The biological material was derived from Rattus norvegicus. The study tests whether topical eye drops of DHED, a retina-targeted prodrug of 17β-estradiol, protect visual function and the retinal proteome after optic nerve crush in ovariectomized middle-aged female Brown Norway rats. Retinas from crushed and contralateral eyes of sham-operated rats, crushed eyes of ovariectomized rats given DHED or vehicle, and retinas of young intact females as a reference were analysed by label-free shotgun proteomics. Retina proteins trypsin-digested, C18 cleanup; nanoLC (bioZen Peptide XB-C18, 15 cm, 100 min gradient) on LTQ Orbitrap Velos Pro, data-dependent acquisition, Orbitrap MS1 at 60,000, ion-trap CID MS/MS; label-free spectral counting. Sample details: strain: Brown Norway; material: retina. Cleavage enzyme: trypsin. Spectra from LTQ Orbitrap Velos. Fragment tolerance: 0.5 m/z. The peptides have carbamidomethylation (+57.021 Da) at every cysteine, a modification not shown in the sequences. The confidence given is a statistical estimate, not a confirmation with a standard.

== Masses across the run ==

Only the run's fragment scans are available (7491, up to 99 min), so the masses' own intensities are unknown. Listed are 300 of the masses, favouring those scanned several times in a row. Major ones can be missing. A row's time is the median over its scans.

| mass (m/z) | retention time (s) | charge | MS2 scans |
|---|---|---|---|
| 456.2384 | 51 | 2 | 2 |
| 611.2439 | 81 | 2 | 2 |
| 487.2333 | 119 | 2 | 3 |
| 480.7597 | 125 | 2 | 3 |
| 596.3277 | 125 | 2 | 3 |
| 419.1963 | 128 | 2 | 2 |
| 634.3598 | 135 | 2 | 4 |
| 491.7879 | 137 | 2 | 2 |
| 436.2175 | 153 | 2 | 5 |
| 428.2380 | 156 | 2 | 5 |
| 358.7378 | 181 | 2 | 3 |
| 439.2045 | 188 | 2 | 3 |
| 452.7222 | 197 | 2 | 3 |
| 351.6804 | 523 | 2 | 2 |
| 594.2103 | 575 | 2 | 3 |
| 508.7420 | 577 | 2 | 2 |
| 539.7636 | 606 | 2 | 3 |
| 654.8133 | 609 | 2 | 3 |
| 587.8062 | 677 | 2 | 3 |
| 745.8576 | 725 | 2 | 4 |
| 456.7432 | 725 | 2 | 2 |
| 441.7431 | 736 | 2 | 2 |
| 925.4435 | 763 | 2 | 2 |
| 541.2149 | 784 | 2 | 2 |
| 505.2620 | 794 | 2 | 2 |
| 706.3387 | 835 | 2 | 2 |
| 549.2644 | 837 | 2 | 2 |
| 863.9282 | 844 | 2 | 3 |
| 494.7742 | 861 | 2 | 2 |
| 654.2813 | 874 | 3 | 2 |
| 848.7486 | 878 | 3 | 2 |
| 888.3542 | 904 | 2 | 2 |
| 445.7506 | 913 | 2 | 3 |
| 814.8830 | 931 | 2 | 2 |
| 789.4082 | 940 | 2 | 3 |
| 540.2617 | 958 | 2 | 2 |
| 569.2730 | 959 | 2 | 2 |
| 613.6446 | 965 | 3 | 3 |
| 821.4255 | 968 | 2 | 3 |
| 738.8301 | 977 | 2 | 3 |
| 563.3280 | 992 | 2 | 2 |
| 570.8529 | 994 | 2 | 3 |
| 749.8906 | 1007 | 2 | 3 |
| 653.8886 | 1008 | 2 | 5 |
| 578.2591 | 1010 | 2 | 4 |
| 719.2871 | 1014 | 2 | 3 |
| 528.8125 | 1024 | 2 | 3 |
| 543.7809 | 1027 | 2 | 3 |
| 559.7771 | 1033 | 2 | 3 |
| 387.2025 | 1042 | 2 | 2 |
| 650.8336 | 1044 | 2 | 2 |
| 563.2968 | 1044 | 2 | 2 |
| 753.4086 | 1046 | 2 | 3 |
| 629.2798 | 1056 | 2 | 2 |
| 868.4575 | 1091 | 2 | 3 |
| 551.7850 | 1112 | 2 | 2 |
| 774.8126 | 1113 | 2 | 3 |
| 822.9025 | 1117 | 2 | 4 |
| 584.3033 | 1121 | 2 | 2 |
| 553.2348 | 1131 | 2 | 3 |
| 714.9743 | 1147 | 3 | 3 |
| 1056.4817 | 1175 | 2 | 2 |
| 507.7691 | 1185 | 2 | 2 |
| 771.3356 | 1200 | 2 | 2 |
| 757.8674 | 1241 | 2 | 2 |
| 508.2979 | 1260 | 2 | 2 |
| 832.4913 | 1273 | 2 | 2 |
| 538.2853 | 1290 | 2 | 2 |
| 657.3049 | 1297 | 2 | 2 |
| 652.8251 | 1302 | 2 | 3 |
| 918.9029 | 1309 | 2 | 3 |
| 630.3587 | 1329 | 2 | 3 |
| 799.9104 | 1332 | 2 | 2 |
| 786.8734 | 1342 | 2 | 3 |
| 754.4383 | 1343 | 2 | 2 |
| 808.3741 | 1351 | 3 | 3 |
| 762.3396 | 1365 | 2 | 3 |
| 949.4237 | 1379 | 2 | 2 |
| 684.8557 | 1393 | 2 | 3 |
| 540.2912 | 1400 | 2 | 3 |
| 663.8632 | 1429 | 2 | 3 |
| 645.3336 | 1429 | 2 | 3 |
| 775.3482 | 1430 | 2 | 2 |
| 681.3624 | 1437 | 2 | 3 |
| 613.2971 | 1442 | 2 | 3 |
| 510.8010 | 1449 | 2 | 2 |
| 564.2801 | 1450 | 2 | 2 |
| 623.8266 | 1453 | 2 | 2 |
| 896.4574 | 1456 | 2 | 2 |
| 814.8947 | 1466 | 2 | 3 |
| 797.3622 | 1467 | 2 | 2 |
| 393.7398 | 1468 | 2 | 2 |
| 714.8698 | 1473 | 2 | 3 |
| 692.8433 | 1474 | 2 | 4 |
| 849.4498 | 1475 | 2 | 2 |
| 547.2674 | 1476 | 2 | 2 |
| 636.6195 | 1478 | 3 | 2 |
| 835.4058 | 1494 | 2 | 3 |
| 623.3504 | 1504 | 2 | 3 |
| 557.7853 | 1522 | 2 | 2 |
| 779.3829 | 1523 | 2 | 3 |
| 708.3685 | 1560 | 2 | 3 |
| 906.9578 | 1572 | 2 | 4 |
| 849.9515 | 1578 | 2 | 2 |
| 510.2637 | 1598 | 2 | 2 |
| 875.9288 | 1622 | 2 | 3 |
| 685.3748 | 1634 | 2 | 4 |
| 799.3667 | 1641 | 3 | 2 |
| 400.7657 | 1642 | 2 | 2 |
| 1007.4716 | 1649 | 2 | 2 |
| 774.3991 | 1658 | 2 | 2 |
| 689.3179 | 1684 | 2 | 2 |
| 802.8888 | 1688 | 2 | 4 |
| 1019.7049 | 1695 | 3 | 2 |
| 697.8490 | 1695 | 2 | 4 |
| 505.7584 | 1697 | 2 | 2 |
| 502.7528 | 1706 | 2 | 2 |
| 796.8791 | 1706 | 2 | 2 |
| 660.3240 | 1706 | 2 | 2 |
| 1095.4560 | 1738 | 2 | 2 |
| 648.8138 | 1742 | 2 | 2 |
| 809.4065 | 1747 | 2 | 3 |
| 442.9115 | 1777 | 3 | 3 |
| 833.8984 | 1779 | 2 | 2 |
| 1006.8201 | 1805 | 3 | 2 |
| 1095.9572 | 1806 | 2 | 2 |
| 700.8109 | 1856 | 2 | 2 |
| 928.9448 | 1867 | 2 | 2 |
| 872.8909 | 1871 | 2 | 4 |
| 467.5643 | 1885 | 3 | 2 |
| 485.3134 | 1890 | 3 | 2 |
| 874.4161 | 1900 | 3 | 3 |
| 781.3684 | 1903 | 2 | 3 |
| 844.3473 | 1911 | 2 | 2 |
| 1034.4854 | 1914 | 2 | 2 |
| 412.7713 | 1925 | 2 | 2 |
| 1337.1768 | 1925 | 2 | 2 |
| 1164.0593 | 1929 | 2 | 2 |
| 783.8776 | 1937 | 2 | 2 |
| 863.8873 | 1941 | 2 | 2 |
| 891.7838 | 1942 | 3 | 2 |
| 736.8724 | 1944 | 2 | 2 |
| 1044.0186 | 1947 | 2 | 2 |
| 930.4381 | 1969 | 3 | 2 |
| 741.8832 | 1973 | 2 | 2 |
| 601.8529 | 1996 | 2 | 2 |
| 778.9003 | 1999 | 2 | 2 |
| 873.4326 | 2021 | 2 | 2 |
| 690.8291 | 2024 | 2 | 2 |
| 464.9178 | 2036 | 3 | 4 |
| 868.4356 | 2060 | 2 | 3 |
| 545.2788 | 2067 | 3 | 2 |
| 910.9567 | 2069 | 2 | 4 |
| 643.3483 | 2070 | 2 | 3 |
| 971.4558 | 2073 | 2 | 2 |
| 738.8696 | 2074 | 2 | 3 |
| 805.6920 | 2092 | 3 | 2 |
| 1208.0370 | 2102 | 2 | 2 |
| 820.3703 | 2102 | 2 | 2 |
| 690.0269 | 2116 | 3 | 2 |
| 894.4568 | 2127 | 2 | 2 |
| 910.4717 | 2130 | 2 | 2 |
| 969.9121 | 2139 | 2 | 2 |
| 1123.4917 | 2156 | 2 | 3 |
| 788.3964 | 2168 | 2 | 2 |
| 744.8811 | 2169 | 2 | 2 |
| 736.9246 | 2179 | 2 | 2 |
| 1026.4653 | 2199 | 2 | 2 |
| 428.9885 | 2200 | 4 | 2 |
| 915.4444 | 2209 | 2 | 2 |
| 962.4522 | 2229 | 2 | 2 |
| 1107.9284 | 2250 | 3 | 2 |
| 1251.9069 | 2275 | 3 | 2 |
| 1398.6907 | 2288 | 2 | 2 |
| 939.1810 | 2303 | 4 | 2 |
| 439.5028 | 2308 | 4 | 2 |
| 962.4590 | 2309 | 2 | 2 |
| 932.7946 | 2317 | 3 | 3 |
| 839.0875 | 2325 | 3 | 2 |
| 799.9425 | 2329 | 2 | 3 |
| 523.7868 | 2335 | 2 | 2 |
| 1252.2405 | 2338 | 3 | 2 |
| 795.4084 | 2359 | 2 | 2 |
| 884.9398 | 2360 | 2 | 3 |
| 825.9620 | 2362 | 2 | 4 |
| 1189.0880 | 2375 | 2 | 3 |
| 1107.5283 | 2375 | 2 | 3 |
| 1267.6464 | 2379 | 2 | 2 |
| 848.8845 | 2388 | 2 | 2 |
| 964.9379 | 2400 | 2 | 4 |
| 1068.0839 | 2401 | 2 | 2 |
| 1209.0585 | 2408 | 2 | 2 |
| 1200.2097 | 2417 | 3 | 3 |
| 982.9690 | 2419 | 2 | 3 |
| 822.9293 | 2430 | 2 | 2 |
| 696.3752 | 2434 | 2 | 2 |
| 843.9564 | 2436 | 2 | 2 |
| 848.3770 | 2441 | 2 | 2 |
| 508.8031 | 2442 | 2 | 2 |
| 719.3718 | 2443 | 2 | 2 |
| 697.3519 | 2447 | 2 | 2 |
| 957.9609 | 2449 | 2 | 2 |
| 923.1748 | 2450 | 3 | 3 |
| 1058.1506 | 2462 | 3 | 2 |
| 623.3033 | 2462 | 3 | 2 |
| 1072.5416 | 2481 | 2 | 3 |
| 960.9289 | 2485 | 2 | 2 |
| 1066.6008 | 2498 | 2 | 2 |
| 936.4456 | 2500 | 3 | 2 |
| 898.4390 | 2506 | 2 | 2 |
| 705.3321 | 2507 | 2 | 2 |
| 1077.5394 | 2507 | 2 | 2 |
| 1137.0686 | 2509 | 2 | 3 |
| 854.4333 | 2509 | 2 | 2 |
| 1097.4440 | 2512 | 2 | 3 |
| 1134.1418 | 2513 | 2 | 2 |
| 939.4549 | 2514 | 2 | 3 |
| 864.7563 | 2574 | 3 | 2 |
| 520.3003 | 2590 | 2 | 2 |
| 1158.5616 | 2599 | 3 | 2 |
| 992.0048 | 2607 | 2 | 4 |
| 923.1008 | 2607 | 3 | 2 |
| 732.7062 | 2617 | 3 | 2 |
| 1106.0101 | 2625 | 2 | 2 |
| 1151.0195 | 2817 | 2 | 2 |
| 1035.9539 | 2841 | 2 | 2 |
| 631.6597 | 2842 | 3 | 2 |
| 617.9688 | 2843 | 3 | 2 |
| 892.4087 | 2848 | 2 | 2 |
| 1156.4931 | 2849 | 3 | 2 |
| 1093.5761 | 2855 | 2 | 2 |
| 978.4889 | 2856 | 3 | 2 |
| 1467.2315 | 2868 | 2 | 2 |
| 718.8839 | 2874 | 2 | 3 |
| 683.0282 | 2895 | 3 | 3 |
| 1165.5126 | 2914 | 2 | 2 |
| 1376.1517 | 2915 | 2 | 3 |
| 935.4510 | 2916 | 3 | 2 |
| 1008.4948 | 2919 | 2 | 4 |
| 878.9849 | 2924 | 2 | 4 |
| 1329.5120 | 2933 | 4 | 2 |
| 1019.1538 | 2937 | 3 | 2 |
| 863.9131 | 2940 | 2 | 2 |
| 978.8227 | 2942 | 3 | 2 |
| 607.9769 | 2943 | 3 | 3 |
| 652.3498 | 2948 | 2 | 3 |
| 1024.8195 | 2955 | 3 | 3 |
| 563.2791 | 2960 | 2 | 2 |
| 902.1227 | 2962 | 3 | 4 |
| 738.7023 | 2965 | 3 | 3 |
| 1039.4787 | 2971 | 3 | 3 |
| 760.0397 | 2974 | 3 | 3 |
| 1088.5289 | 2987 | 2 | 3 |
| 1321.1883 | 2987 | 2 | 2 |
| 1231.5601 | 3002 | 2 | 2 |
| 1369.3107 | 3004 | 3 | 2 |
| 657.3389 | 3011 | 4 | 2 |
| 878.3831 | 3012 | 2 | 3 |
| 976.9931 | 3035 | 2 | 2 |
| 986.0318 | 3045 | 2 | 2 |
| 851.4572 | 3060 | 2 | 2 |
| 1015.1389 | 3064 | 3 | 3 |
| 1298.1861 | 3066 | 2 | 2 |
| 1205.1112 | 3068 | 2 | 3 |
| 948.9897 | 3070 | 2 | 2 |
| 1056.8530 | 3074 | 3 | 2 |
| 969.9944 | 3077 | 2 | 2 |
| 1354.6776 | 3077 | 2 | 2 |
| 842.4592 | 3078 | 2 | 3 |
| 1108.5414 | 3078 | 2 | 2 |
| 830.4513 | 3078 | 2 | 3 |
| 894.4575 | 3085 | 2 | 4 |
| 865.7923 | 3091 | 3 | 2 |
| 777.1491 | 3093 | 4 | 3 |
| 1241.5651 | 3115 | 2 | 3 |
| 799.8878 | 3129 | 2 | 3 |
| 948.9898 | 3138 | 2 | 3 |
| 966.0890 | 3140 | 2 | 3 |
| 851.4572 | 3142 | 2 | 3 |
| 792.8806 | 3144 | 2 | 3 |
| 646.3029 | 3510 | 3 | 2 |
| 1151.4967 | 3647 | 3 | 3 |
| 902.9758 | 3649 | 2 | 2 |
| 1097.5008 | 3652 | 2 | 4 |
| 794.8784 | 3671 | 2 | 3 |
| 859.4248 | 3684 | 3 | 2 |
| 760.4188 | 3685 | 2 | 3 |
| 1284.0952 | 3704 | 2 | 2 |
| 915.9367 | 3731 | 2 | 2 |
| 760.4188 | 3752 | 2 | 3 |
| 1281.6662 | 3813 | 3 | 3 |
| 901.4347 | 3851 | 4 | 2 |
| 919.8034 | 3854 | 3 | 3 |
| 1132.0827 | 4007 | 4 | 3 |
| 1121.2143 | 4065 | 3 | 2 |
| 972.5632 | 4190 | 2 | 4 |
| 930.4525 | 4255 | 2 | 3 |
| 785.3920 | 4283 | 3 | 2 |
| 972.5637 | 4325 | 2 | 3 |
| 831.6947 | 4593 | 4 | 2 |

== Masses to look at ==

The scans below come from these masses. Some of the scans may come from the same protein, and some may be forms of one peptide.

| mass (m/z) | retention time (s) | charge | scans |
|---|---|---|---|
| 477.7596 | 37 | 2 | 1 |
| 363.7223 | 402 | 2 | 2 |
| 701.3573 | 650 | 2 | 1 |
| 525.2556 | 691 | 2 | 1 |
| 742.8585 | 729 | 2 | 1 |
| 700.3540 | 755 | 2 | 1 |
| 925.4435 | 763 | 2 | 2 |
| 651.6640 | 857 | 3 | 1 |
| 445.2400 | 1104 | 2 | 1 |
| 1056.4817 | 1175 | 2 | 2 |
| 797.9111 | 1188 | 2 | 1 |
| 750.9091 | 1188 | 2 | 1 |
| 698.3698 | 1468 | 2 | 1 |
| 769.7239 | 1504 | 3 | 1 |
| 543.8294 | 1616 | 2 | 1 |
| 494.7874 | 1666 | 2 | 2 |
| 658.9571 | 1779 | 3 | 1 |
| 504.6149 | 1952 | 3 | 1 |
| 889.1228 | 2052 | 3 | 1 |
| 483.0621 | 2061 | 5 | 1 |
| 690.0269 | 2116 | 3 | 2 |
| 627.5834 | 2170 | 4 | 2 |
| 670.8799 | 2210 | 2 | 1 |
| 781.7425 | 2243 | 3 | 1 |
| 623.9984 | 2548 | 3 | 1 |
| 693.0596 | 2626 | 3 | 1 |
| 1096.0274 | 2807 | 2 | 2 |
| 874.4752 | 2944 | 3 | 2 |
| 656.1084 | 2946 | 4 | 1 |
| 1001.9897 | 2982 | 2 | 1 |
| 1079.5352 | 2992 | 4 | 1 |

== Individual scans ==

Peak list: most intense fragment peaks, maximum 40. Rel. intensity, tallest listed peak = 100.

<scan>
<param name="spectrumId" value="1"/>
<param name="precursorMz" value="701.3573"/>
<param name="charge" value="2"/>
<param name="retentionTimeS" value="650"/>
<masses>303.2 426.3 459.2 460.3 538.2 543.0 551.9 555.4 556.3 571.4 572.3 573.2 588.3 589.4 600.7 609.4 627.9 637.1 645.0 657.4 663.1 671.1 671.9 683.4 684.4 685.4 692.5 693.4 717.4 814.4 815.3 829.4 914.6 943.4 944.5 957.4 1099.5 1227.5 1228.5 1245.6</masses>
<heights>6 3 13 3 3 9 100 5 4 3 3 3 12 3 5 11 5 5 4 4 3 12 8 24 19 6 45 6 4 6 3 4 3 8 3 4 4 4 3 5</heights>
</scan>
Match: LADKQEEERQR 99%
Fragment ions:
m/z 303.2: y2
m/z 459.2: y3
m/z 588.3: y4
m/z 717.4: y5
m/z 551.9: y8(2+)
m/z 609.4: y9(2+)
m/z 645.0: y10(2+)
m/z 685.4: b6
m/z 814.4: b7
m/z 943.4: b8
m/z 1099.5: b9
m/z 1227.5: b10
m/z 829.4: y6-NH3
m/z 957.4: y7-NH3
m/z 543.0: y8-H2O(2+)
m/z 538.2: b5-H2O
m/z 657.4: a6
m/z 692.5: precursor-H2O(2+)
m/z 460.3: y3+i
m/z 589.4: y4+i
m/z 815.3: b7+i
m/z 944.5: b8+i
m/z 1228.5: b10+i

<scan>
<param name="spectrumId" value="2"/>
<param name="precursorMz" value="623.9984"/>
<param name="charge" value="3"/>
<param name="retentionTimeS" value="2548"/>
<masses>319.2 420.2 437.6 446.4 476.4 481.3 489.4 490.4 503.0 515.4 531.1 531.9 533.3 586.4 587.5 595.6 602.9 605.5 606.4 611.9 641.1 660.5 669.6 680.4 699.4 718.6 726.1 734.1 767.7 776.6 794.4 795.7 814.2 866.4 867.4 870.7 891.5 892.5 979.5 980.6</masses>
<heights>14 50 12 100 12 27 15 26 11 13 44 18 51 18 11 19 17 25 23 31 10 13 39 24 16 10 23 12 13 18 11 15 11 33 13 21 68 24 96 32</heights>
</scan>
Match: TILHGGTGELPNFITGSR 90%
Fragment ions:
m/z 319.2: y3
m/z 420.2: y4
m/z 533.3: y5
m/z 794.4: y7
m/z 891.5: y8
m/z 446.4: y8(2+)
m/z 503.0: y9(2+)
m/z 866.4: b9
m/z 979.5: b10
m/z 490.4: b10(2+)
m/z 669.6: b13(2+)
m/z 726.1: b14(2+)
m/z 776.6: b15(2+)
m/z 481.3: b10-H2O(2+)
m/z 660.5: b13-H2O(2+)
m/z 680.4: y6 or b7
m/z 867.4: b9+i
m/z 892.5: y8+i
m/z 980.6: b10+i

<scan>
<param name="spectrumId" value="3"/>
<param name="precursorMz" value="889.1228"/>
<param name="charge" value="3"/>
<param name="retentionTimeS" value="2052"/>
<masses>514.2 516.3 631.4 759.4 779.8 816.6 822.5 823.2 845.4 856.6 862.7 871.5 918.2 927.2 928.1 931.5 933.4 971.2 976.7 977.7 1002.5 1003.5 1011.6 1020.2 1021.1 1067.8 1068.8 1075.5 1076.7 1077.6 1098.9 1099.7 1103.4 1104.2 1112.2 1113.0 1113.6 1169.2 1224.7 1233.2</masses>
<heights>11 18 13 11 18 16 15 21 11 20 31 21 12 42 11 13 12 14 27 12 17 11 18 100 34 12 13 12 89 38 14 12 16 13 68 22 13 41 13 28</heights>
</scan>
Match: VTELALSVEHLQNQNTEKDQVNR 99%
Fragment ions:
m/z 516.3: y4
m/z 631.4: y5
m/z 759.4: y6
m/z 1103.4: y9
m/z 862.7: y14(2+)
m/z 927.2: y15(2+)
m/z 976.7: y16(2+)
m/z 1020.2: y17(2+)
m/z 1076.7: y18(2+)
m/z 1112.2: y19(2+)
m/z 1233.2: y21(2+)
m/z 822.5: y21(3+)
m/z 514.2: b5
m/z 1075.5: b19(2+)
m/z 871.5: y7-NH3

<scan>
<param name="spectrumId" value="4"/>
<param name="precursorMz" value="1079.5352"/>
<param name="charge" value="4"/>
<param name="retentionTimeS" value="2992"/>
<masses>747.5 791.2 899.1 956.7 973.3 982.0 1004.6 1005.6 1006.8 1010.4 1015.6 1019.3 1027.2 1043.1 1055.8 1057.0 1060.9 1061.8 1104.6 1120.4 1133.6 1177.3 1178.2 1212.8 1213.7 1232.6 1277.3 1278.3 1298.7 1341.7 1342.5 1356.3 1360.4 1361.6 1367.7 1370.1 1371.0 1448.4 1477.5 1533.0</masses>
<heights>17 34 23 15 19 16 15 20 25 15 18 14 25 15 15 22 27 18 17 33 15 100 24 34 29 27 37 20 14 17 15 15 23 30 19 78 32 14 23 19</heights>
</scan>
Match: KPPVPLDWAEVQ[+0.9840]SQGEEANADQQSEPQLGLKDQQVLDVK 35%; else KPPVPLDWAEVQSQ[+0.9840]GEEANADQQSEPQLGLKDQQVLDVK 20%; else KPPVPLDWAEVQSQGEEANADQQSEPQLGLKDQQVLDVK as its M+1 isotope 15%; else another sequence or form 30%
Fragment ions (top candidate):
m/z 791.2: y14(2+)
m/z 899.1: y16(2+)
m/z 1027.2: y18(2+)
m/z 1120.4: y20(2+)
m/z 1177.3: y21(2+)
m/z 1212.8: y22(2+)
m/z 1277.3: y23(2+)
m/z 1341.7: y24(2+)
m/z 1370.1: y25(2+)
m/z 956.7: y26(3+)
m/z 747.5: b7
m/z 1004.6: b9
m/z 1133.6: b10
m/z 1232.6: b11
m/z 1361.6: b12
m/z 982.0: b18(2+)

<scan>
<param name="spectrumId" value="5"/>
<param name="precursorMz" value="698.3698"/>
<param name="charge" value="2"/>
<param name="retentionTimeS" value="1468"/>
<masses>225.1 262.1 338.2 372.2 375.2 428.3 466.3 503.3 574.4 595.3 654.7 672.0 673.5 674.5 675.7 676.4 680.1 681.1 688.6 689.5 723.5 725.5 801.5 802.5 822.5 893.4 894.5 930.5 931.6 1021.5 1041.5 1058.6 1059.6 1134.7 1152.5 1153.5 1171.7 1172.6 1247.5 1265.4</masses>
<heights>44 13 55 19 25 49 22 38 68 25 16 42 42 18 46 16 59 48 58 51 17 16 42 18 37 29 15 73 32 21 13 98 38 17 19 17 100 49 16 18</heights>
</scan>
Match: SHLQEQVAQLSR 99%
Fragment ions:
m/z 262.1: y2
m/z 375.2: y3
m/z 503.3: y4
m/z 574.4: y5
m/z 673.5: y6
m/z 801.5: y7
m/z 930.5: y8
m/z 1058.6: y9
m/z 1171.7: y10
m/z 654.7: y11(2+)
m/z 225.1: b2
m/z 338.2: b3
m/z 466.3: b4
m/z 595.3: b5
m/z 723.5: b6
m/z 822.5: b7
m/z 893.4: b8
m/z 1021.5: b9
m/z 1134.7: b10
m/z 1041.5: y9-NH3
m/z 674.5: y6+i
m/z 802.5: y7+i
m/z 894.5: b8+i
m/z 931.6: y8+i
m/z 1059.6: y9+i
m/z 1172.6: y10+i

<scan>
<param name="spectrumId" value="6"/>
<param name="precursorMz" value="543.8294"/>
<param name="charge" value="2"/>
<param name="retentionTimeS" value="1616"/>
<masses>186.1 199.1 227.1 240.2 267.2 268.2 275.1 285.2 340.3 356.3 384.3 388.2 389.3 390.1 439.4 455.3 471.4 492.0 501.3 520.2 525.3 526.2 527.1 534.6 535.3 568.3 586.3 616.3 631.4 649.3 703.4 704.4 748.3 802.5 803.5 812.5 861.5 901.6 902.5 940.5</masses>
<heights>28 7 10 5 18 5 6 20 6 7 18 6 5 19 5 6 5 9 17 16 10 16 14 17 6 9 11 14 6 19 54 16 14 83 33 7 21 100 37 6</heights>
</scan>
Match: GKVVSDLLGAK 99%
Fragment ions:
m/z 275.1: y3
m/z 388.2: y4
m/z 501.3: y5
m/z 616.3: y6
m/z 703.4: y7
m/z 802.5: y8
m/z 901.6: y9
m/z 186.1: b2
m/z 285.2: b3
m/z 384.3: b4
m/z 471.4: b5
m/z 586.3: b6
m/z 812.5: b8
m/z 940.5: b10
m/z 267.2: b3-H2O
m/z 568.3: b6-H2O
m/z 356.3: a4
m/z 534.6: precursor-H2O(2+)
m/z 704.4: y7+i
m/z 803.5: y8+i
m/z 902.5: y9+i

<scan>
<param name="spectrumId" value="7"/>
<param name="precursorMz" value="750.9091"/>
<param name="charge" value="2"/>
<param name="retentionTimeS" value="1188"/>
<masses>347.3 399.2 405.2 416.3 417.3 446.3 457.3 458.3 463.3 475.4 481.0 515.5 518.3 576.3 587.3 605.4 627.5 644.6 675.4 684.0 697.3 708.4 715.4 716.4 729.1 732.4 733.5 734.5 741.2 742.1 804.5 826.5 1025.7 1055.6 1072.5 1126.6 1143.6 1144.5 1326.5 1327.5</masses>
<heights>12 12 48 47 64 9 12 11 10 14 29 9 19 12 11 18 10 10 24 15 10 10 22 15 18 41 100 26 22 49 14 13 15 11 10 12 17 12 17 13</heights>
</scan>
Match: LVQAERETQASLR 99%
Fragment ions:
m/z 446.3: y4
m/z 675.4: y6
m/z 804.5: y7
m/z 481.0: y8(2+)
m/z 697.3: b6
m/z 826.5: b7
m/z 1055.6: b9
m/z 1126.6: b10
m/z 1143.6: y10-NH3
m/z 742.1: precursor-H2O(2+)
m/z 1144.5: y10-NH3+i

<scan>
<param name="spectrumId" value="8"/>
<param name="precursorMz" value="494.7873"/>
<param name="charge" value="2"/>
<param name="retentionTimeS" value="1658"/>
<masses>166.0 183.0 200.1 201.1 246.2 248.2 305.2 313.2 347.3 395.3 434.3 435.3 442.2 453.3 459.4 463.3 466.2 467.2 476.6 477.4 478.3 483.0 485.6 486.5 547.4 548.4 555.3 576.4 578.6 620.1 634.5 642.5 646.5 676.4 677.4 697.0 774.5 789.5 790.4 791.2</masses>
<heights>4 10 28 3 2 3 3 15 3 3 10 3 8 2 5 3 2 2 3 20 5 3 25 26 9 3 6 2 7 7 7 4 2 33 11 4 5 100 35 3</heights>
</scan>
Match: AQLELSVTK 99%
Fragment ions:
m/z 248.2: y2
m/z 347.3: y3
m/z 434.3: y4
m/z 547.4: y5
m/z 676.4: y6
m/z 789.5: y7
m/z 395.3: y7(2+)
m/z 459.4: y8(2+)
m/z 200.1: b2
m/z 313.2: b3
m/z 442.2: b4
m/z 555.3: b5
m/z 642.5: b6
m/z 183.0: b2-NH3
m/z 485.6: precursor-H2O(2+)
m/z 435.3: y4+i
m/z 548.4: y5+i
m/z 677.4: y6+i
m/z 790.4: y7+i

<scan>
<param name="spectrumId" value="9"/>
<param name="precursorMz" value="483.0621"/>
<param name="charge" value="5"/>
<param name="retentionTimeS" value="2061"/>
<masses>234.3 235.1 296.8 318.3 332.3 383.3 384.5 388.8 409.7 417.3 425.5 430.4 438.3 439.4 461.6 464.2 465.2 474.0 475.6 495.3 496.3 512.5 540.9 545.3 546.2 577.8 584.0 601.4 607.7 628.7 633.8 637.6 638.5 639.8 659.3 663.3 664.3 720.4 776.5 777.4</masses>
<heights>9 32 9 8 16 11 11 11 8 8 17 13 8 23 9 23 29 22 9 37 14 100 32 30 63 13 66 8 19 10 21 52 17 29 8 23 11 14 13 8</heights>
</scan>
Match: PHPYPALTPEQKKELADIAHR 99%
Fragment ions:
m/z 383.3: y3
m/z 496.3: y4
m/z 512.5: y13(3+)
m/z 546.2: y14(3+)
m/z 584.0: y15(3+)
m/z 235.1: b2
m/z 495.3: b4
m/z 296.8: b5(2+)
m/z 663.3: b6
m/z 776.5: b7
m/z 439.4: b8(2+)
m/z 332.3: b6(2+) or b3
m/z 664.3: b6+i

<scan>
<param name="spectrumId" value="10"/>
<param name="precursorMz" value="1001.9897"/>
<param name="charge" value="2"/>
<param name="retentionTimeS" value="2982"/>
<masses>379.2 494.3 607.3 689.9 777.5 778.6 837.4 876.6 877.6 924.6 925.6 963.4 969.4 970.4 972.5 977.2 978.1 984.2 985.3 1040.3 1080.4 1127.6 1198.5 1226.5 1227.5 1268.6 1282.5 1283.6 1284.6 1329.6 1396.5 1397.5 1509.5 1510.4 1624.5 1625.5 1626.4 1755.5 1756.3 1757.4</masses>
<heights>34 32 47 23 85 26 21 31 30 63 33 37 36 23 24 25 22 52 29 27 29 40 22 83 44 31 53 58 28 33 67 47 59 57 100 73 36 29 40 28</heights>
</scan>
Match: AFLNCDRYSVGLLDMTK 99%
Fragment ions:
m/z 379.2: y3
m/z 494.3: y4
m/z 607.3: y5
m/z 777.5: y7
m/z 876.6: y8
m/z 963.4: y9
m/z 1282.5: y11
m/z 1040.3: b8
m/z 1127.6: b9
m/z 1226.5: b10
m/z 1283.6: b11
m/z 1396.5: b12
m/z 1198.5: a10
m/z 778.6: y7+i
m/z 1227.5: b10+i
m/z 1284.6: b11+i
m/z 1397.5: b12+i

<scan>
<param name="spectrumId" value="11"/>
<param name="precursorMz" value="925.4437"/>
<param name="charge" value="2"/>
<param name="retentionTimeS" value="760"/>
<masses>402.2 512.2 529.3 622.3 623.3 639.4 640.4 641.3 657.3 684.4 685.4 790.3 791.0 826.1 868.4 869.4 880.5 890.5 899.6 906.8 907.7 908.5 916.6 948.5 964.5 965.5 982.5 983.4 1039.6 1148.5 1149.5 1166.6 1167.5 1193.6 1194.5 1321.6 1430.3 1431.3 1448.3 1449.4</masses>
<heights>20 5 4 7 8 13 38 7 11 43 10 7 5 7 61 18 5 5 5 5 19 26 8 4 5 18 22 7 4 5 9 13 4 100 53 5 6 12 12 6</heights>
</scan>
Match: QAASGNQPGGNPSPGGAPASK 90%
Fragment ions:
m/z 402.2: y4
m/z 684.4: y8
m/z 868.4: y10
m/z 1039.6: y12
m/z 1193.6: y14
m/z 1321.6: y15
m/z 826.1: y19(2+)
m/z 529.3: b6
m/z 657.3: b7
m/z 1166.6: b13
m/z 512.2: b6-NH3
m/z 639.4: b7-H2O
m/z 640.4: b7-NH3
m/z 1148.5: b13-H2O
m/z 1149.5: b13-NH3
m/z 965.5: y11-NH3 or b11-NH3
m/z 982.5: y11 or b11
m/z 916.6: precursor-H2O(2+)
m/z 641.3: b7-NH3+i
m/z 685.4: y8+i
m/z 869.4: y10+i
m/z 1167.5: b13+i
m/z 1194.5: y14+i

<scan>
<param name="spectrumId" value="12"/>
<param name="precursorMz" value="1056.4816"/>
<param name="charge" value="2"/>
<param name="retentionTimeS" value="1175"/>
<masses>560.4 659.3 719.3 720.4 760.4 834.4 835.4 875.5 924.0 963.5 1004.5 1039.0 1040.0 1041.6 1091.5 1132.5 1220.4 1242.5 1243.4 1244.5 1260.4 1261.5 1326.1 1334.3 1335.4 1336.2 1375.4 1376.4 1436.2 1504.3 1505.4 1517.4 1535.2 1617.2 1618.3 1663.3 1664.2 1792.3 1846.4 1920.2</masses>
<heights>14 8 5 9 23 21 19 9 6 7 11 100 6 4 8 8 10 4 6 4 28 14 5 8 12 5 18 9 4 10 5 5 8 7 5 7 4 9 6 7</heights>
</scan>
Match: QHTQLEDQQEDTVQEGAR 99%
Fragment ions:
m/z 560.4: y5
m/z 659.3: y6
m/z 760.4: y7
m/z 875.5: y8
m/z 1004.5: y9
m/z 1132.5: y10
m/z 1260.4: y11
m/z 1375.4: y12
m/z 924.0: y16(2+)
m/z 1242.5: y11-H2O
m/z 1243.4: y11-NH3
m/z 719.3: b6-H2O
m/z 720.4: b6-NH3
m/z 834.4: b7-H2O
m/z 963.5: b8-NH3
m/z 1091.5: b9-NH3
m/z 1220.4: b10-NH3
m/z 1335.4: b11-NH3
m/z 1244.5: y11-NH3+i
m/z 1261.5: y11+i
m/z 1336.2: b11-NH3+i
m/z 1376.4: y12+i

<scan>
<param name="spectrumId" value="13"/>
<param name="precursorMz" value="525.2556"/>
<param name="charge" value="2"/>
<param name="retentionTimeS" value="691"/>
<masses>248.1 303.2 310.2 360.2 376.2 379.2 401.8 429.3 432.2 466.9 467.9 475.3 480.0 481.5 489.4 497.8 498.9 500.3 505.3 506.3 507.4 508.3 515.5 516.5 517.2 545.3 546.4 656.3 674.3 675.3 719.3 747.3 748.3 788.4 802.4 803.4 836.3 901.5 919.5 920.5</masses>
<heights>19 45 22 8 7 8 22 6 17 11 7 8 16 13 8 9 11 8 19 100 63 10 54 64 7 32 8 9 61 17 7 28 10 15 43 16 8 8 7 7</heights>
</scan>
Match: SCKELEQR 99%
Fragment ions:
m/z 303.2: y2
m/z 432.2: y3
m/z 545.3: y4
m/z 674.3: y5
m/z 802.4: y6
m/z 401.8: y6(2+)
m/z 248.1: b2
m/z 376.2: b3
m/z 505.3: b4
m/z 747.3: b6
m/z 656.3: y5-H2O
m/z 719.3: a6
m/z 516.5: precursor-H2O(2+)
m/z 546.4: y4+i
m/z 675.3: y5+i
m/z 748.3: b6+i
m/z 803.4: y6+i

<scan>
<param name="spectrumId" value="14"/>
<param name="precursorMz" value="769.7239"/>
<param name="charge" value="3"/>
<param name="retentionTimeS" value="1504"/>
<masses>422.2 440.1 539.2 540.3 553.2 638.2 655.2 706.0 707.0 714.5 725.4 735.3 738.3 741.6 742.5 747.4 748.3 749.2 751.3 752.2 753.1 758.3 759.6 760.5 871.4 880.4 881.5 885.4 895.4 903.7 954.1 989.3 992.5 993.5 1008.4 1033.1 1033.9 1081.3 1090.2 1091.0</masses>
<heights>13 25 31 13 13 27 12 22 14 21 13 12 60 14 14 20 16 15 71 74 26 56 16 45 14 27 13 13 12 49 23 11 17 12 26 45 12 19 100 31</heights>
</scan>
Match: KNSATPSELNEKQELVYSNR 99%
Fragment ions:
m/z 539.2: y4
m/z 638.2: y5
m/z 751.3: y6
m/z 880.4: y7
m/z 1008.4: y8
m/z 747.4: y12(2+)
m/z 903.7: y15(2+)
m/z 954.1: y16(2+)
m/z 989.3: y17(2+)
m/z 1033.1: y18(2+)
m/z 1090.2: y19(2+)
m/z 714.5: b13(2+)
m/z 885.4: b16(2+)
m/z 540.3: y4+i
m/z 881.5: y7+i

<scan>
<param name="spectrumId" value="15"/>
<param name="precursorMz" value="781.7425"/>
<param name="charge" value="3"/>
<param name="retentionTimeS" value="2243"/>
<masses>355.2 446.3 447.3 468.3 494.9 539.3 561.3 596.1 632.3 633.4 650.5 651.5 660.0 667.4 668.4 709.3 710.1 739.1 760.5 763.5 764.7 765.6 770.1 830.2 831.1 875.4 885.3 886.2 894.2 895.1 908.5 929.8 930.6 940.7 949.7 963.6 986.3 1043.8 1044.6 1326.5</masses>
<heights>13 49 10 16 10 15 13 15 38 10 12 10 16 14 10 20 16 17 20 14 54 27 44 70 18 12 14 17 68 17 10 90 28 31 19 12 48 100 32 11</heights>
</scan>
Match: EKDLAQLQVQSDLDKADLSAR 99%
Fragment ions:
m/z 446.3: y4
m/z 561.3: y5
m/z 632.3: y6
m/z 760.5: y7
m/z 875.4: y8
m/z 494.9: y9(2+)
m/z 596.1: y11(2+)
m/z 660.0: y12(2+)
m/z 709.3: y13(2+)
m/z 830.2: y15(2+)
m/z 894.2: y16(2+)
m/z 929.8: y17(2+)
m/z 986.3: y18(2+)
m/z 1043.8: y19(2+)
m/z 739.1: y20(3+)
m/z 949.7: b17(2+)
m/z 355.2: b3-H2O
m/z 468.3: b4-H2O
m/z 539.3: b5-H2O
m/z 667.4: b6-H2O
m/z 908.5: b8-H2O
m/z 940.7: b17-H2O(2+)
m/z 447.3: y4+i
m/z 633.4: y6+i

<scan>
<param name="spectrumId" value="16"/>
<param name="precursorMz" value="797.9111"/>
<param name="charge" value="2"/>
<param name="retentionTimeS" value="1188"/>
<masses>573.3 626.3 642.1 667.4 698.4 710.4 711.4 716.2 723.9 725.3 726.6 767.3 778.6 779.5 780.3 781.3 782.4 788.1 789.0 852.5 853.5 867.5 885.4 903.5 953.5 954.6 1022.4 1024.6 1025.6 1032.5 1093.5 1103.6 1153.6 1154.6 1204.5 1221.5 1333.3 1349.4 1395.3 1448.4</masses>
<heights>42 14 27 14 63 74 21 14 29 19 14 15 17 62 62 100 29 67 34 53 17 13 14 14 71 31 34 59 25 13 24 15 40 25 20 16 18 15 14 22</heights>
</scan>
Match: AQLEEATAAHAQQVK 99%
Fragment ions:
m/z 573.3: y5
m/z 710.4: y6
m/z 781.3: y7
m/z 852.5: y8
m/z 953.5: y9
m/z 1024.6: y10
m/z 1153.6: y11
m/z 642.1: y12(2+)
m/z 698.4: y13(2+)
m/z 885.4: b9
m/z 1022.4: b10
m/z 1093.5: b11
m/z 1221.5: b12
m/z 725.3: b7-H2O
m/z 867.5: b9-H2O
m/z 1204.5: b12-NH3
m/z 711.4: y6+i
m/z 782.4: y7+i
m/z 853.5: y8+i
m/z 954.6: y9+i
m/z 1025.6: y10+i
m/z 1154.6: y11+i

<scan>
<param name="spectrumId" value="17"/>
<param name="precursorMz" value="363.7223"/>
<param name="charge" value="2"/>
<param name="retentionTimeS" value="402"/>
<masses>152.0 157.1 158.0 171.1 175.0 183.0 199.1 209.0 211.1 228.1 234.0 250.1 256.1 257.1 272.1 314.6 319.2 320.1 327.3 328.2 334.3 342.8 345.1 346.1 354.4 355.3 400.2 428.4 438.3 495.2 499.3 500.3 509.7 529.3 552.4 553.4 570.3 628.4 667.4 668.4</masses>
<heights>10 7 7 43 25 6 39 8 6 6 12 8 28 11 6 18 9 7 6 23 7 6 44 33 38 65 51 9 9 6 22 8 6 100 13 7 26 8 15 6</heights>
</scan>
Match: RAPLGGR 99%
Fragment ions:
m/z 175.0: y1
m/z 499.3: y5
m/z 250.1: y5(2+)
m/z 570.3: y6
m/z 228.1: b2
m/z 438.3: b4
m/z 495.2: b5
m/z 552.4: b6
m/z 157.1: y1-H2O
m/z 272.1: y3-NH3
m/z 211.1: b2-NH3
m/z 354.4: precursor-H2O(2+)
m/z 500.3: y5+i

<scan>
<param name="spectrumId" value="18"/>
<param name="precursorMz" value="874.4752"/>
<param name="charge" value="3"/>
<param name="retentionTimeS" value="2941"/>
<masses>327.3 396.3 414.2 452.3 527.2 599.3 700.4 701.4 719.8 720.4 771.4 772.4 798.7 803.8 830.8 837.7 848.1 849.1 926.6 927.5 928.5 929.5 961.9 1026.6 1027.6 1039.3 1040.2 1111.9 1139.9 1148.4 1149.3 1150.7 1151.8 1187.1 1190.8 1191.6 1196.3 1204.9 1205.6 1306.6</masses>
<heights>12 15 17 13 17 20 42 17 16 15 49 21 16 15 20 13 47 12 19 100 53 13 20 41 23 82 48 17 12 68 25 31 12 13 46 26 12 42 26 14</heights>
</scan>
Match: NVLSMPIVNKKEEIVGVATFYNR 99%
Fragment ions:
m/z 452.3: y3
m/z 599.3: y4
m/z 700.4: y5
m/z 771.4: y6
m/z 927.5: y8
m/z 1026.6: y9
m/z 1039.3: y18(2+)
m/z 1148.4: y20(2+)
m/z 1204.9: y21(2+)
m/z 803.8: y21(3+)
m/z 327.3: b3
m/z 414.2: b4
m/z 798.7: b14(2+)
m/z 848.1: b15(2+)
m/z 961.9: b18(2+)
m/z 396.3: b4-H2O
m/z 701.4: y5+i
m/z 772.4: y6+i
m/z 928.5: y8+i
m/z 1027.6: y9+i

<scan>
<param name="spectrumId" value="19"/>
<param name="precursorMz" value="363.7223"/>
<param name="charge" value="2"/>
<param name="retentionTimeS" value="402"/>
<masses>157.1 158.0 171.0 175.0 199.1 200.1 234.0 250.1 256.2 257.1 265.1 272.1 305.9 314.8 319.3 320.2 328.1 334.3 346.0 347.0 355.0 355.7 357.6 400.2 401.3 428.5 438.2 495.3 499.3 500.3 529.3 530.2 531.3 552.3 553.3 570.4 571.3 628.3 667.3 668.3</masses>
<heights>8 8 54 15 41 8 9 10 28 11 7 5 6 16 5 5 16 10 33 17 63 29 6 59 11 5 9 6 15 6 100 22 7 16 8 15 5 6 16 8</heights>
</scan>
The same precursor as scan 17 and at about the same time. Recurring here: scan 17's b4, b5, b6, y1, y5, y5(2+) and y6.
Match: RAPLGGR 99%
Fragment ions:
m/z 175.0: y1
m/z 499.3: y5
m/z 250.1: y5(2+)
m/z 570.4: y6
m/z 438.2: b4
m/z 495.3: b5
m/z 552.3: b6
m/z 157.1: y1-H2O
m/z 272.1: y3-NH3
m/z 355.0: precursor-H2O(2+)
m/z 500.3: y5+i
m/z 571.3: y6+i

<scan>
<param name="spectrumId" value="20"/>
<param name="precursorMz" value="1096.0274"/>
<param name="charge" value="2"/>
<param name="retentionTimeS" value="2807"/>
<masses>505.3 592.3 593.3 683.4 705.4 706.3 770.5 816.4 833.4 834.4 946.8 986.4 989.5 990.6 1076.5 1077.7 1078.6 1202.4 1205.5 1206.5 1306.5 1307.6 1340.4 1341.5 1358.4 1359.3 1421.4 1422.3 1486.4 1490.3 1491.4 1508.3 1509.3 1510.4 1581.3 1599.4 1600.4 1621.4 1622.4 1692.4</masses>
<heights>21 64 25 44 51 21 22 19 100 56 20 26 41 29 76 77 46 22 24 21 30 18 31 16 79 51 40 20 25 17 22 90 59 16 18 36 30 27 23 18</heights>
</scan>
Match: DLAQAALSDTESGVQLSNSER 99%
Fragment ions:
m/z 505.3: y4
m/z 592.3: y5
m/z 705.4: y6
m/z 833.4: y7
m/z 989.5: y9
m/z 1076.5: y10
m/z 1205.5: y11
m/z 1306.5: y12
m/z 1421.4: y13
m/z 946.8: y18(2+)
m/z 683.4: b7
m/z 770.5: b8
m/z 986.4: b10
m/z 1202.4: b12
m/z 1358.4: b14
m/z 1486.4: b15
m/z 816.4: y7-NH3
m/z 593.3: y5+i
m/z 706.3: y6+i
m/z 834.4: y7+i
m/z 990.6: y9+i
m/z 1206.5: y11+i
m/z 1307.6: y12+i
m/z 1359.3: b14+i
m/z 1422.3: y13+i

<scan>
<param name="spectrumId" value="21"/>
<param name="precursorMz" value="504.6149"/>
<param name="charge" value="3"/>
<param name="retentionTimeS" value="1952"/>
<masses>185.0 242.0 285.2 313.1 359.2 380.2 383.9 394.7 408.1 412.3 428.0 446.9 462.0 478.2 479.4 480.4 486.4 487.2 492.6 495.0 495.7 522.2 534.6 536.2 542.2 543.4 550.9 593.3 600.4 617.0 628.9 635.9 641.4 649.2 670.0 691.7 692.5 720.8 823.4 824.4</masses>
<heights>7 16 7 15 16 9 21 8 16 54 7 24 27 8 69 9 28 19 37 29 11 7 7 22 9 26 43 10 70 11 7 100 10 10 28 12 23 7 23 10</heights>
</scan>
Match: AGLAVQLAAAEREGR 99%
Fragment ions:
m/z 359.2: y6(2+)
m/z 550.9: y10(2+)
m/z 600.4: y11(2+)
m/z 635.9: y12(2+)
m/z 692.5: y13(2+)
m/z 462.0: y13(3+)
m/z 720.8: y14(2+)
m/z 242.0: b3
m/z 313.1: b4
m/z 412.3: b5
m/z 522.2: b6-H2O
m/z 285.2: a4

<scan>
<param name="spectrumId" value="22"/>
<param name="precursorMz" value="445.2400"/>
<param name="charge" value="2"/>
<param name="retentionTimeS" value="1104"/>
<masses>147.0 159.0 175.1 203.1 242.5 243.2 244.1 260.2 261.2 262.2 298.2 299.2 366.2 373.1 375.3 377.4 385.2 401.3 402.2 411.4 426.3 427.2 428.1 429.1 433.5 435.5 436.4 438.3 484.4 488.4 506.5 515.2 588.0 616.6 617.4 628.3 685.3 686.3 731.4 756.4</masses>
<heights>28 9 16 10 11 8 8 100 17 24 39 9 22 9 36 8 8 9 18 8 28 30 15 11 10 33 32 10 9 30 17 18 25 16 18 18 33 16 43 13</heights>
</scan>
Match: SANEILSR 99%
Fragment ions:
m/z 175.1: y1
m/z 262.2: y2
m/z 375.3: y3
m/z 488.4: y4
m/z 617.4: y5
m/z 731.4: y6
m/z 366.2: y6(2+)
m/z 159.0: b2
m/z 402.2: b4
m/z 515.2: b5
m/z 628.3: b6
m/z 385.2: b4-NH3

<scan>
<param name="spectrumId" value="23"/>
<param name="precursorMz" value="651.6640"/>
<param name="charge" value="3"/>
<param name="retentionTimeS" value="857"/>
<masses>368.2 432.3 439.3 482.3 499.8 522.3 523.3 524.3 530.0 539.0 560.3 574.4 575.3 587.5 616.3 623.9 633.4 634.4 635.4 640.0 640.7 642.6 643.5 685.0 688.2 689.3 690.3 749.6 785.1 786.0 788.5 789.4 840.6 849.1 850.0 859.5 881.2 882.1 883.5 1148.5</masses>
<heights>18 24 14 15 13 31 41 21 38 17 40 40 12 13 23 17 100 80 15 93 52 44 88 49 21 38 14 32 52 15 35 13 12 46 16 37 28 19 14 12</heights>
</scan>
Match: QQQAEHATSLAVEKQER 99%
Fragment ions:
m/z 432.3: y3
m/z 560.3: y4
m/z 689.3: y5
m/z 788.5: y6
m/z 859.5: y7
m/z 616.3: y11(2+)
m/z 685.0: y12(2+)
m/z 749.6: y13(2+)
m/z 785.1: y14(2+)
m/z 849.1: y15(2+)
m/z 368.2: b3-NH3
m/z 482.3: b9-H2O(2+)
m/z 539.0: b10-H2O(2+)
m/z 1148.5: b11-NH3
m/z 574.4: b11-H2O(2+)
m/z 623.9: b12-H2O(2+)
m/z 881.2: b16-H2O(2+)
m/z 690.3: y5+i
m/z 789.4: y6+i

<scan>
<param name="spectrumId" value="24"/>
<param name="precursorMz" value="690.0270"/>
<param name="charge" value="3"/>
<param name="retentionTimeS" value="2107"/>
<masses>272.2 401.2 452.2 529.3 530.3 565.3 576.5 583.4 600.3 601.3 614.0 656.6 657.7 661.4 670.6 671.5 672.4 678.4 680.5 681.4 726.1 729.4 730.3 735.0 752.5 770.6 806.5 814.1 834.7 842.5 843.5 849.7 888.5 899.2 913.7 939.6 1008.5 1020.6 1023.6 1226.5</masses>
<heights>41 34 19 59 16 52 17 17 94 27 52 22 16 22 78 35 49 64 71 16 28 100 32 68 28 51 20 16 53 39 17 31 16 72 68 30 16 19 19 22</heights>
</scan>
Match: LEQAVRLETGELEAQEPR 99%
Fragment ions:
m/z 272.2: y2
m/z 401.2: y3
m/z 529.3: y4
m/z 600.3: y5
m/z 729.4: y6
m/z 842.5: y7
m/z 565.3: y10(2+)
m/z 814.1: y14(2+)
m/z 849.7: y15(2+)
m/z 913.7: y16(2+)
m/z 939.6: b8
m/z 1226.5: b11
m/z 614.0: b11(2+)
m/z 670.6: b12(2+)
m/z 735.0: b13(2+)
m/z 770.6: b14(2+)
m/z 834.7: b15(2+)
m/z 899.2: b16(2+)
m/z 1023.6: b9-NH3
m/z 661.4: b12-H2O(2+)
m/z 726.1: b13-H2O(2+)
m/z 530.3: y4+i
m/z 601.3: y5+i
m/z 730.3: y6+i
m/z 843.5: y7+i

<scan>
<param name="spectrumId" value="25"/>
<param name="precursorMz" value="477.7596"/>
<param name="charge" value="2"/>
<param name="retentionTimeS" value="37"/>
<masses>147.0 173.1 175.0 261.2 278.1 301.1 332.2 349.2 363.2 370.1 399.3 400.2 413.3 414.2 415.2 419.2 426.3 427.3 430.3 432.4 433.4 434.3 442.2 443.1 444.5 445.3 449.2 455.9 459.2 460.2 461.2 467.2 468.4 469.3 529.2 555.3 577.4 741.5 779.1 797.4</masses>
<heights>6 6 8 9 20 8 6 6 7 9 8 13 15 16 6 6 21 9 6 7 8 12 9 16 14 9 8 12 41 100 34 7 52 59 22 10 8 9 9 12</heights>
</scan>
Match: GRPDEKPR 98%
Fragment ions:
m/z 175.0: y1
m/z 400.2: y3
m/z 529.2: y4
m/z 741.5: y6
m/z 449.2: y7(2+)
m/z 426.3: b4
m/z 555.3: b5
m/z 278.1: b5(2+)
m/z 468.4: precursor-H2O(2+)

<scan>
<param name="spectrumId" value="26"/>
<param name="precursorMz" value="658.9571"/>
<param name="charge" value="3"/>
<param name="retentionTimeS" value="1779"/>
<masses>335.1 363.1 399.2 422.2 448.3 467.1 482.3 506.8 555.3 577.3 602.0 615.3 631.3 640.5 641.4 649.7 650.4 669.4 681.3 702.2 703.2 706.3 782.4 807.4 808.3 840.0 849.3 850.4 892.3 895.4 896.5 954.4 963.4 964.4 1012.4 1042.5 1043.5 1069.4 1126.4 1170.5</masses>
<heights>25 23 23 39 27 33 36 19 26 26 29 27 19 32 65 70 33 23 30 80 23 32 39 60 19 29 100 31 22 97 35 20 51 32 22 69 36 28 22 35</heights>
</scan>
Match: REEESFNAYFSSEHSR 90%
Fragment ions:
m/z 399.2: y3
m/z 615.3: y5
m/z 702.2: y6
m/z 849.3: y7
m/z 1012.4: y8
m/z 506.8: y8(2+)
m/z 631.3: b5
m/z 892.3: b7
m/z 963.4: b8
m/z 482.3: b8(2+)
m/z 1126.4: b9
m/z 681.3: b11(2+)
m/z 703.2: y6+i
m/z 850.4: y7+i
m/z 964.4: b8+i

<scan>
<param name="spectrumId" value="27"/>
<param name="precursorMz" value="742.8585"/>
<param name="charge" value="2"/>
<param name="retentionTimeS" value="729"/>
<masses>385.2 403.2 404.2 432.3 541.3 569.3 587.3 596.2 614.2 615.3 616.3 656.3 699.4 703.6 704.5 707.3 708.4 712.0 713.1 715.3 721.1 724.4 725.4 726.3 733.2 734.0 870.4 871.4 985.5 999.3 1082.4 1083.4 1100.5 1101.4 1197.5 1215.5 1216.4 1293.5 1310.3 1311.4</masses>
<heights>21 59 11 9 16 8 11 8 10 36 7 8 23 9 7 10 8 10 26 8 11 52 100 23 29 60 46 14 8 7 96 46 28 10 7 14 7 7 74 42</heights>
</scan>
Match: LRDTEHSQDLDR 99%
Fragment ions:
m/z 403.2: y3
m/z 733.2: y6
m/z 870.4: y7
m/z 999.3: y8
m/z 1100.5: y9
m/z 1215.5: y10
m/z 385.2: b3
m/z 615.3: b5
m/z 1082.4: b9
m/z 715.3: y6-H2O
m/z 1197.5: y10-H2O
m/z 1293.5: b11-NH3
m/z 587.3: a5
m/z 734.0: precursor-H2O(2+)
m/z 404.2: y3+i
m/z 616.3: b5+i
m/z 871.4: y7+i
m/z 1083.4: b9+i
m/z 1101.4: y9+i
m/z 1216.4: y10+i

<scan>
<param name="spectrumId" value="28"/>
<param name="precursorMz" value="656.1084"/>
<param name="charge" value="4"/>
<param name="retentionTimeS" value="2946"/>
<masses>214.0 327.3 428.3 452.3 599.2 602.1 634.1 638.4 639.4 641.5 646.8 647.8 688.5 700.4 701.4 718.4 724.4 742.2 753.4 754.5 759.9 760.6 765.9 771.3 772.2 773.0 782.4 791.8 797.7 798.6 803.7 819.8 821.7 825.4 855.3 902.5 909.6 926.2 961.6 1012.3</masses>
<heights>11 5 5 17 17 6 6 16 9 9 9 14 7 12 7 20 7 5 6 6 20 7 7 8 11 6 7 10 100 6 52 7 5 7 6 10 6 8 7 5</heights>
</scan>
The same neutral mass as scan 18, at another charge and at about the same time. The peaks in common include scan 18's b3, b18(2+), y3, y4, y5, y6 and y21(3+).
Match: NVLSMPIVNKKEEIVGVATFYNR 90%
Fragment ions:
m/z 452.3: y3
m/z 599.2: y4
m/z 700.4: y5
m/z 771.3: y6
m/z 803.7: y21(3+)
m/z 214.0: b2
m/z 327.3: b3
m/z 926.2: b17(2+)
m/z 961.6: b18(2+)
m/z 641.5: b18(3+)
m/z 1012.3: b19(2+)
m/z 701.4: y5+i

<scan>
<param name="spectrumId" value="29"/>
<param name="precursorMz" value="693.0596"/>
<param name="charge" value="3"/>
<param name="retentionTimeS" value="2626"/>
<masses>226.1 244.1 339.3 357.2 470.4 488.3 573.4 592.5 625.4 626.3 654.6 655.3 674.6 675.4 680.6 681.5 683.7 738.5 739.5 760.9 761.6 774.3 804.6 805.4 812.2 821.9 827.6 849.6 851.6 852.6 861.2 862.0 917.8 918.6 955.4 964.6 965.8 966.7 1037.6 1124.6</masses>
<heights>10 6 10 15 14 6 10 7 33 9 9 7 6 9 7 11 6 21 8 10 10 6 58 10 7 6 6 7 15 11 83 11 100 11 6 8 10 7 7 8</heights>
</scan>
Match: DKLLSAQDEILLLHQAAAK 99%
Fragment ions:
m/z 488.3: y5
m/z 625.4: y6
m/z 738.5: y7
m/z 851.6: y8
m/z 964.6: y9
m/z 760.9: y14(2+)
m/z 804.6: y15(2+)
m/z 861.2: y16(2+)
m/z 917.8: y17(2+)
m/z 244.1: b2
m/z 357.2: b3
m/z 470.4: b4
m/z 573.4: b15(3+)
m/z 965.8: b18(2+)
m/z 226.1: b2-H2O
m/z 339.3: b3-H2O
m/z 626.3: y6+i

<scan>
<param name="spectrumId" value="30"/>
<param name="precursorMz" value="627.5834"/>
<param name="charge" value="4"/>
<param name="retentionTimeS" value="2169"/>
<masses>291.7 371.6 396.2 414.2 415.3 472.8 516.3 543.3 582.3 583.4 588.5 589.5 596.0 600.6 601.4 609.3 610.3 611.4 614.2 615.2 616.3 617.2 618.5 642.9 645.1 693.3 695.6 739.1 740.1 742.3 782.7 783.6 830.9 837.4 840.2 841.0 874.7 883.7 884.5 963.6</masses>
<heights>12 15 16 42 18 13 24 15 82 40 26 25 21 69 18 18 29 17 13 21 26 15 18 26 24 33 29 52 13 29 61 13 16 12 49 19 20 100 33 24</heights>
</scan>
Match: RGLSPACSDSSTLTLIHSALHKR 90%
Fragment ions:
m/z 588.5: y10(2+)
m/z 645.1: y11(2+)
m/z 695.6: y12(2+)
m/z 739.1: y13(2+)
m/z 782.7: y14(2+)
m/z 840.2: y15(2+)
m/z 883.7: y16(2+)
m/z 963.6: y17(2+)
m/z 642.9: y17(3+)
m/z 414.2: b4
m/z 582.3: b6
m/z 291.7: b6(2+)
m/z 742.3: b7
m/z 371.6: b7(2+)
m/z 472.8: b9(2+)
m/z 610.3: b12(2+)
m/z 396.2: b4-H2O
m/z 516.3: b10(2+) or y14-H2O(3+)
m/z 583.4: b6+i

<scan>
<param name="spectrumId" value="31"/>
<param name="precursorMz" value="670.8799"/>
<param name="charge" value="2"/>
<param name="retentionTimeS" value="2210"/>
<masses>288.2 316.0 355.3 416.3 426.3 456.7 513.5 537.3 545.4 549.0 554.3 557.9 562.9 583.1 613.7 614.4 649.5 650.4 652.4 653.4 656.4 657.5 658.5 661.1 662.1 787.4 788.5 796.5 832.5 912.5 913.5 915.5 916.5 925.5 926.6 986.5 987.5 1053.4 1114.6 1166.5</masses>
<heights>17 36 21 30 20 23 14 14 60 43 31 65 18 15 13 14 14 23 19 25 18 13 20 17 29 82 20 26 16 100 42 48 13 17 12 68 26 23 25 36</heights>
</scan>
Match: LLQAQLEEQLR 99%
Fragment ions:
m/z 288.2: y2
m/z 416.3: y3
m/z 545.4: y4
m/z 787.4: y6
m/z 915.5: y7
m/z 986.5: y8
m/z 1114.6: y9
m/z 557.9: y9(2+)
m/z 614.4: y10(2+)
m/z 355.3: b3
m/z 426.3: b4
m/z 554.3: b5
m/z 796.5: b7
m/z 925.5: b8
m/z 1053.4: b9
m/z 1166.5: b10
m/z 656.4: y5-H2O
m/z 549.0: y9-H2O(2+)
m/z 537.3: b5-NH3
m/z 649.5: b6-H2O
m/z 650.4: b6-NH3
m/z 662.1: precursor-H2O(2+)
m/z 788.5: y6+i
m/z 916.5: y7+i
m/z 926.6: b8+i
m/z 987.5: y8+i

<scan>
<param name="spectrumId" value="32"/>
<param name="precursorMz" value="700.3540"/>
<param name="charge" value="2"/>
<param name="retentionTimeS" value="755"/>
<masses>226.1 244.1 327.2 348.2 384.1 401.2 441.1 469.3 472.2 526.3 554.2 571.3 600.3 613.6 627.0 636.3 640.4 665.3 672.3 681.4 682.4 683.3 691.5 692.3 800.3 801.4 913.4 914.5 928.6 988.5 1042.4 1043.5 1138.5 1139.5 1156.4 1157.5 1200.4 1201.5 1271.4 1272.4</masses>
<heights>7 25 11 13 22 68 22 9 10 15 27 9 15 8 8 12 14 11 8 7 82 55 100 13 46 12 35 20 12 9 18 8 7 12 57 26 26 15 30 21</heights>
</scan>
Match: KAGTEICNGGPAPK 99%
Fragment ions:
m/z 244.1: y2
m/z 469.3: y5
m/z 526.3: y6
m/z 640.4: y7
m/z 800.3: y8
m/z 401.2: y8(2+)
m/z 913.4: y9
m/z 1042.4: y10
m/z 1200.4: y12
m/z 636.3: y13(2+)
m/z 600.3: b6
m/z 988.5: b10
m/z 1156.4: b12
m/z 226.1: y2-H2O
m/z 1138.5: b12-H2O
m/z 1139.5: b12-NH3
m/z 691.5: precursor-H2O(2+)
m/z 801.4: y8+i
m/z 914.5: y9+i
m/z 1043.5: y10+i
m/z 1157.5: b12+i
m/z 1201.5: y12+i

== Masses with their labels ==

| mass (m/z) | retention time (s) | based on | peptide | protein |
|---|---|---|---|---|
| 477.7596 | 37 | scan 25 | GRPDEKPR | Hdgfl2 |
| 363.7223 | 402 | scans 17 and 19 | RAPLGGR | Hdgfl2 |
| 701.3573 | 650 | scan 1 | LADKQEEERQR | Aipl1 |
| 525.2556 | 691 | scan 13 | SCKELEQR | Crocc |
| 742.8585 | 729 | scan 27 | LRDTEHSQDLDR | Crocc |
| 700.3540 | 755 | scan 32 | KAGTEICNGGPAPK | Pde6b |
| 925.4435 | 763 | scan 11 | QAASGNQPGGNPSPGGAPASK | Pde6a |
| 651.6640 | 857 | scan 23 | QQQAEHATSLAVEKQER | Crocc |
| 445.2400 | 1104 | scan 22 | SANEILSR | Crocc |
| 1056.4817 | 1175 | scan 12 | QHTQLEDQQEDTVQEGAR | Crocc |
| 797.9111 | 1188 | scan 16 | AQLEEATAAHAQQVK | Crocc |
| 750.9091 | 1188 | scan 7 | LVQAERETQASLR | Crocc |
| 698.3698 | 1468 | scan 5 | SHLQEQVAQLSR | Crocc |
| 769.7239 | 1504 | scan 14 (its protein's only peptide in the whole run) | KNSATPSELNEKQELVYSNR | Optn (rests on one peptide) |
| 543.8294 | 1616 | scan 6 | GKVVSDLLGAK | Pde6a |
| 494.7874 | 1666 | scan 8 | AQLELSVTK | Crocc |
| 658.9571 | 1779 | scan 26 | REEESFNAYFSSEHSR | Crocc |
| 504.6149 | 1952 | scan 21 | AGLAVQLAAAEREGR | Crocc |
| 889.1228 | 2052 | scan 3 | VTELALSVEHLQNQNTEKDQVNR | Crocc |
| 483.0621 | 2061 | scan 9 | PHPYPALTPEQKKELADIAHR | Aldoa |
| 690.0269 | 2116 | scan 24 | LEQAVRLETGELEAQEPR | Crocc |
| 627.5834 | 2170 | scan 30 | RGLSPACSDSSTLTLIHSALHKR | Crocc |
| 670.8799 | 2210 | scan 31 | LLQAQLEEQLR | Crocc |
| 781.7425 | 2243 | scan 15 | EKDLAQLQVQSDLDKADLSAR | Crocc |
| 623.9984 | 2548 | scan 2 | TILHGGTGELPNFITGSR | Aipl1 |
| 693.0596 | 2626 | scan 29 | DKLLSAQDEILLLHQAAAK | Slmap |
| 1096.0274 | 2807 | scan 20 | DLAQAALSDTESGVQLSNSER | Crocc |
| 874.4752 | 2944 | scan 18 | NVLSMPIVNKKEEIVGVATFYNR | Pde6a |
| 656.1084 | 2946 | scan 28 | NVLSMPIVNKKEEIVGVATFYNR | Pde6a |
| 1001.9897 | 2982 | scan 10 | AFLNCDRYSVGLLDMTK | Pde6a |
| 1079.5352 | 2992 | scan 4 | KPPVPLDWAEVQ[+0.9840]SQGEEANADQQSEPQLGLKDQQVLDVK (only a guess) | Uba2, if the peptide is right |

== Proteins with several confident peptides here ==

- Scans 1 and 2: 2 peptides of Aryl-hydrocarbon-interacting protein-like 1 (Aipl1, Q9JLG9). These scans cover residues 15-32 and 312-322 of its 328 residues.
- Scans 3, 5, 7, 8, 12, 13, 15, 16, 20, 21, 22, 23, 24, 26, 27, 30 and 31: 17 peptides of Ciliary rootlet coiled-coil, rootletin (Crocc, A0A8I5ZM97). These scans cover residues 120-137, 208-219, 269-276, 282-297, 364-374, 380-423, 457-477, 511-533, 598-605, 641-658, 720-728, 775-791, 832-843, 881-895, 975-987 and 1124-1138 of its 1986 residues.
- Scans 6, 10, 11, 18 and 28: 4 peptides of Phosphodiesterase (Pde6a, D3Z8C9). These scans cover residues 30-40, 268-284, 384-406 and 835-855 of its 860 residues.
- Scans 17, 19 and 25: 2 peptides of Hepatoma-derived growth factor-related protein 2 (Hdgfl2, Q925G1). These scans cover residues 216-222 and 430-437 of its 669 residues.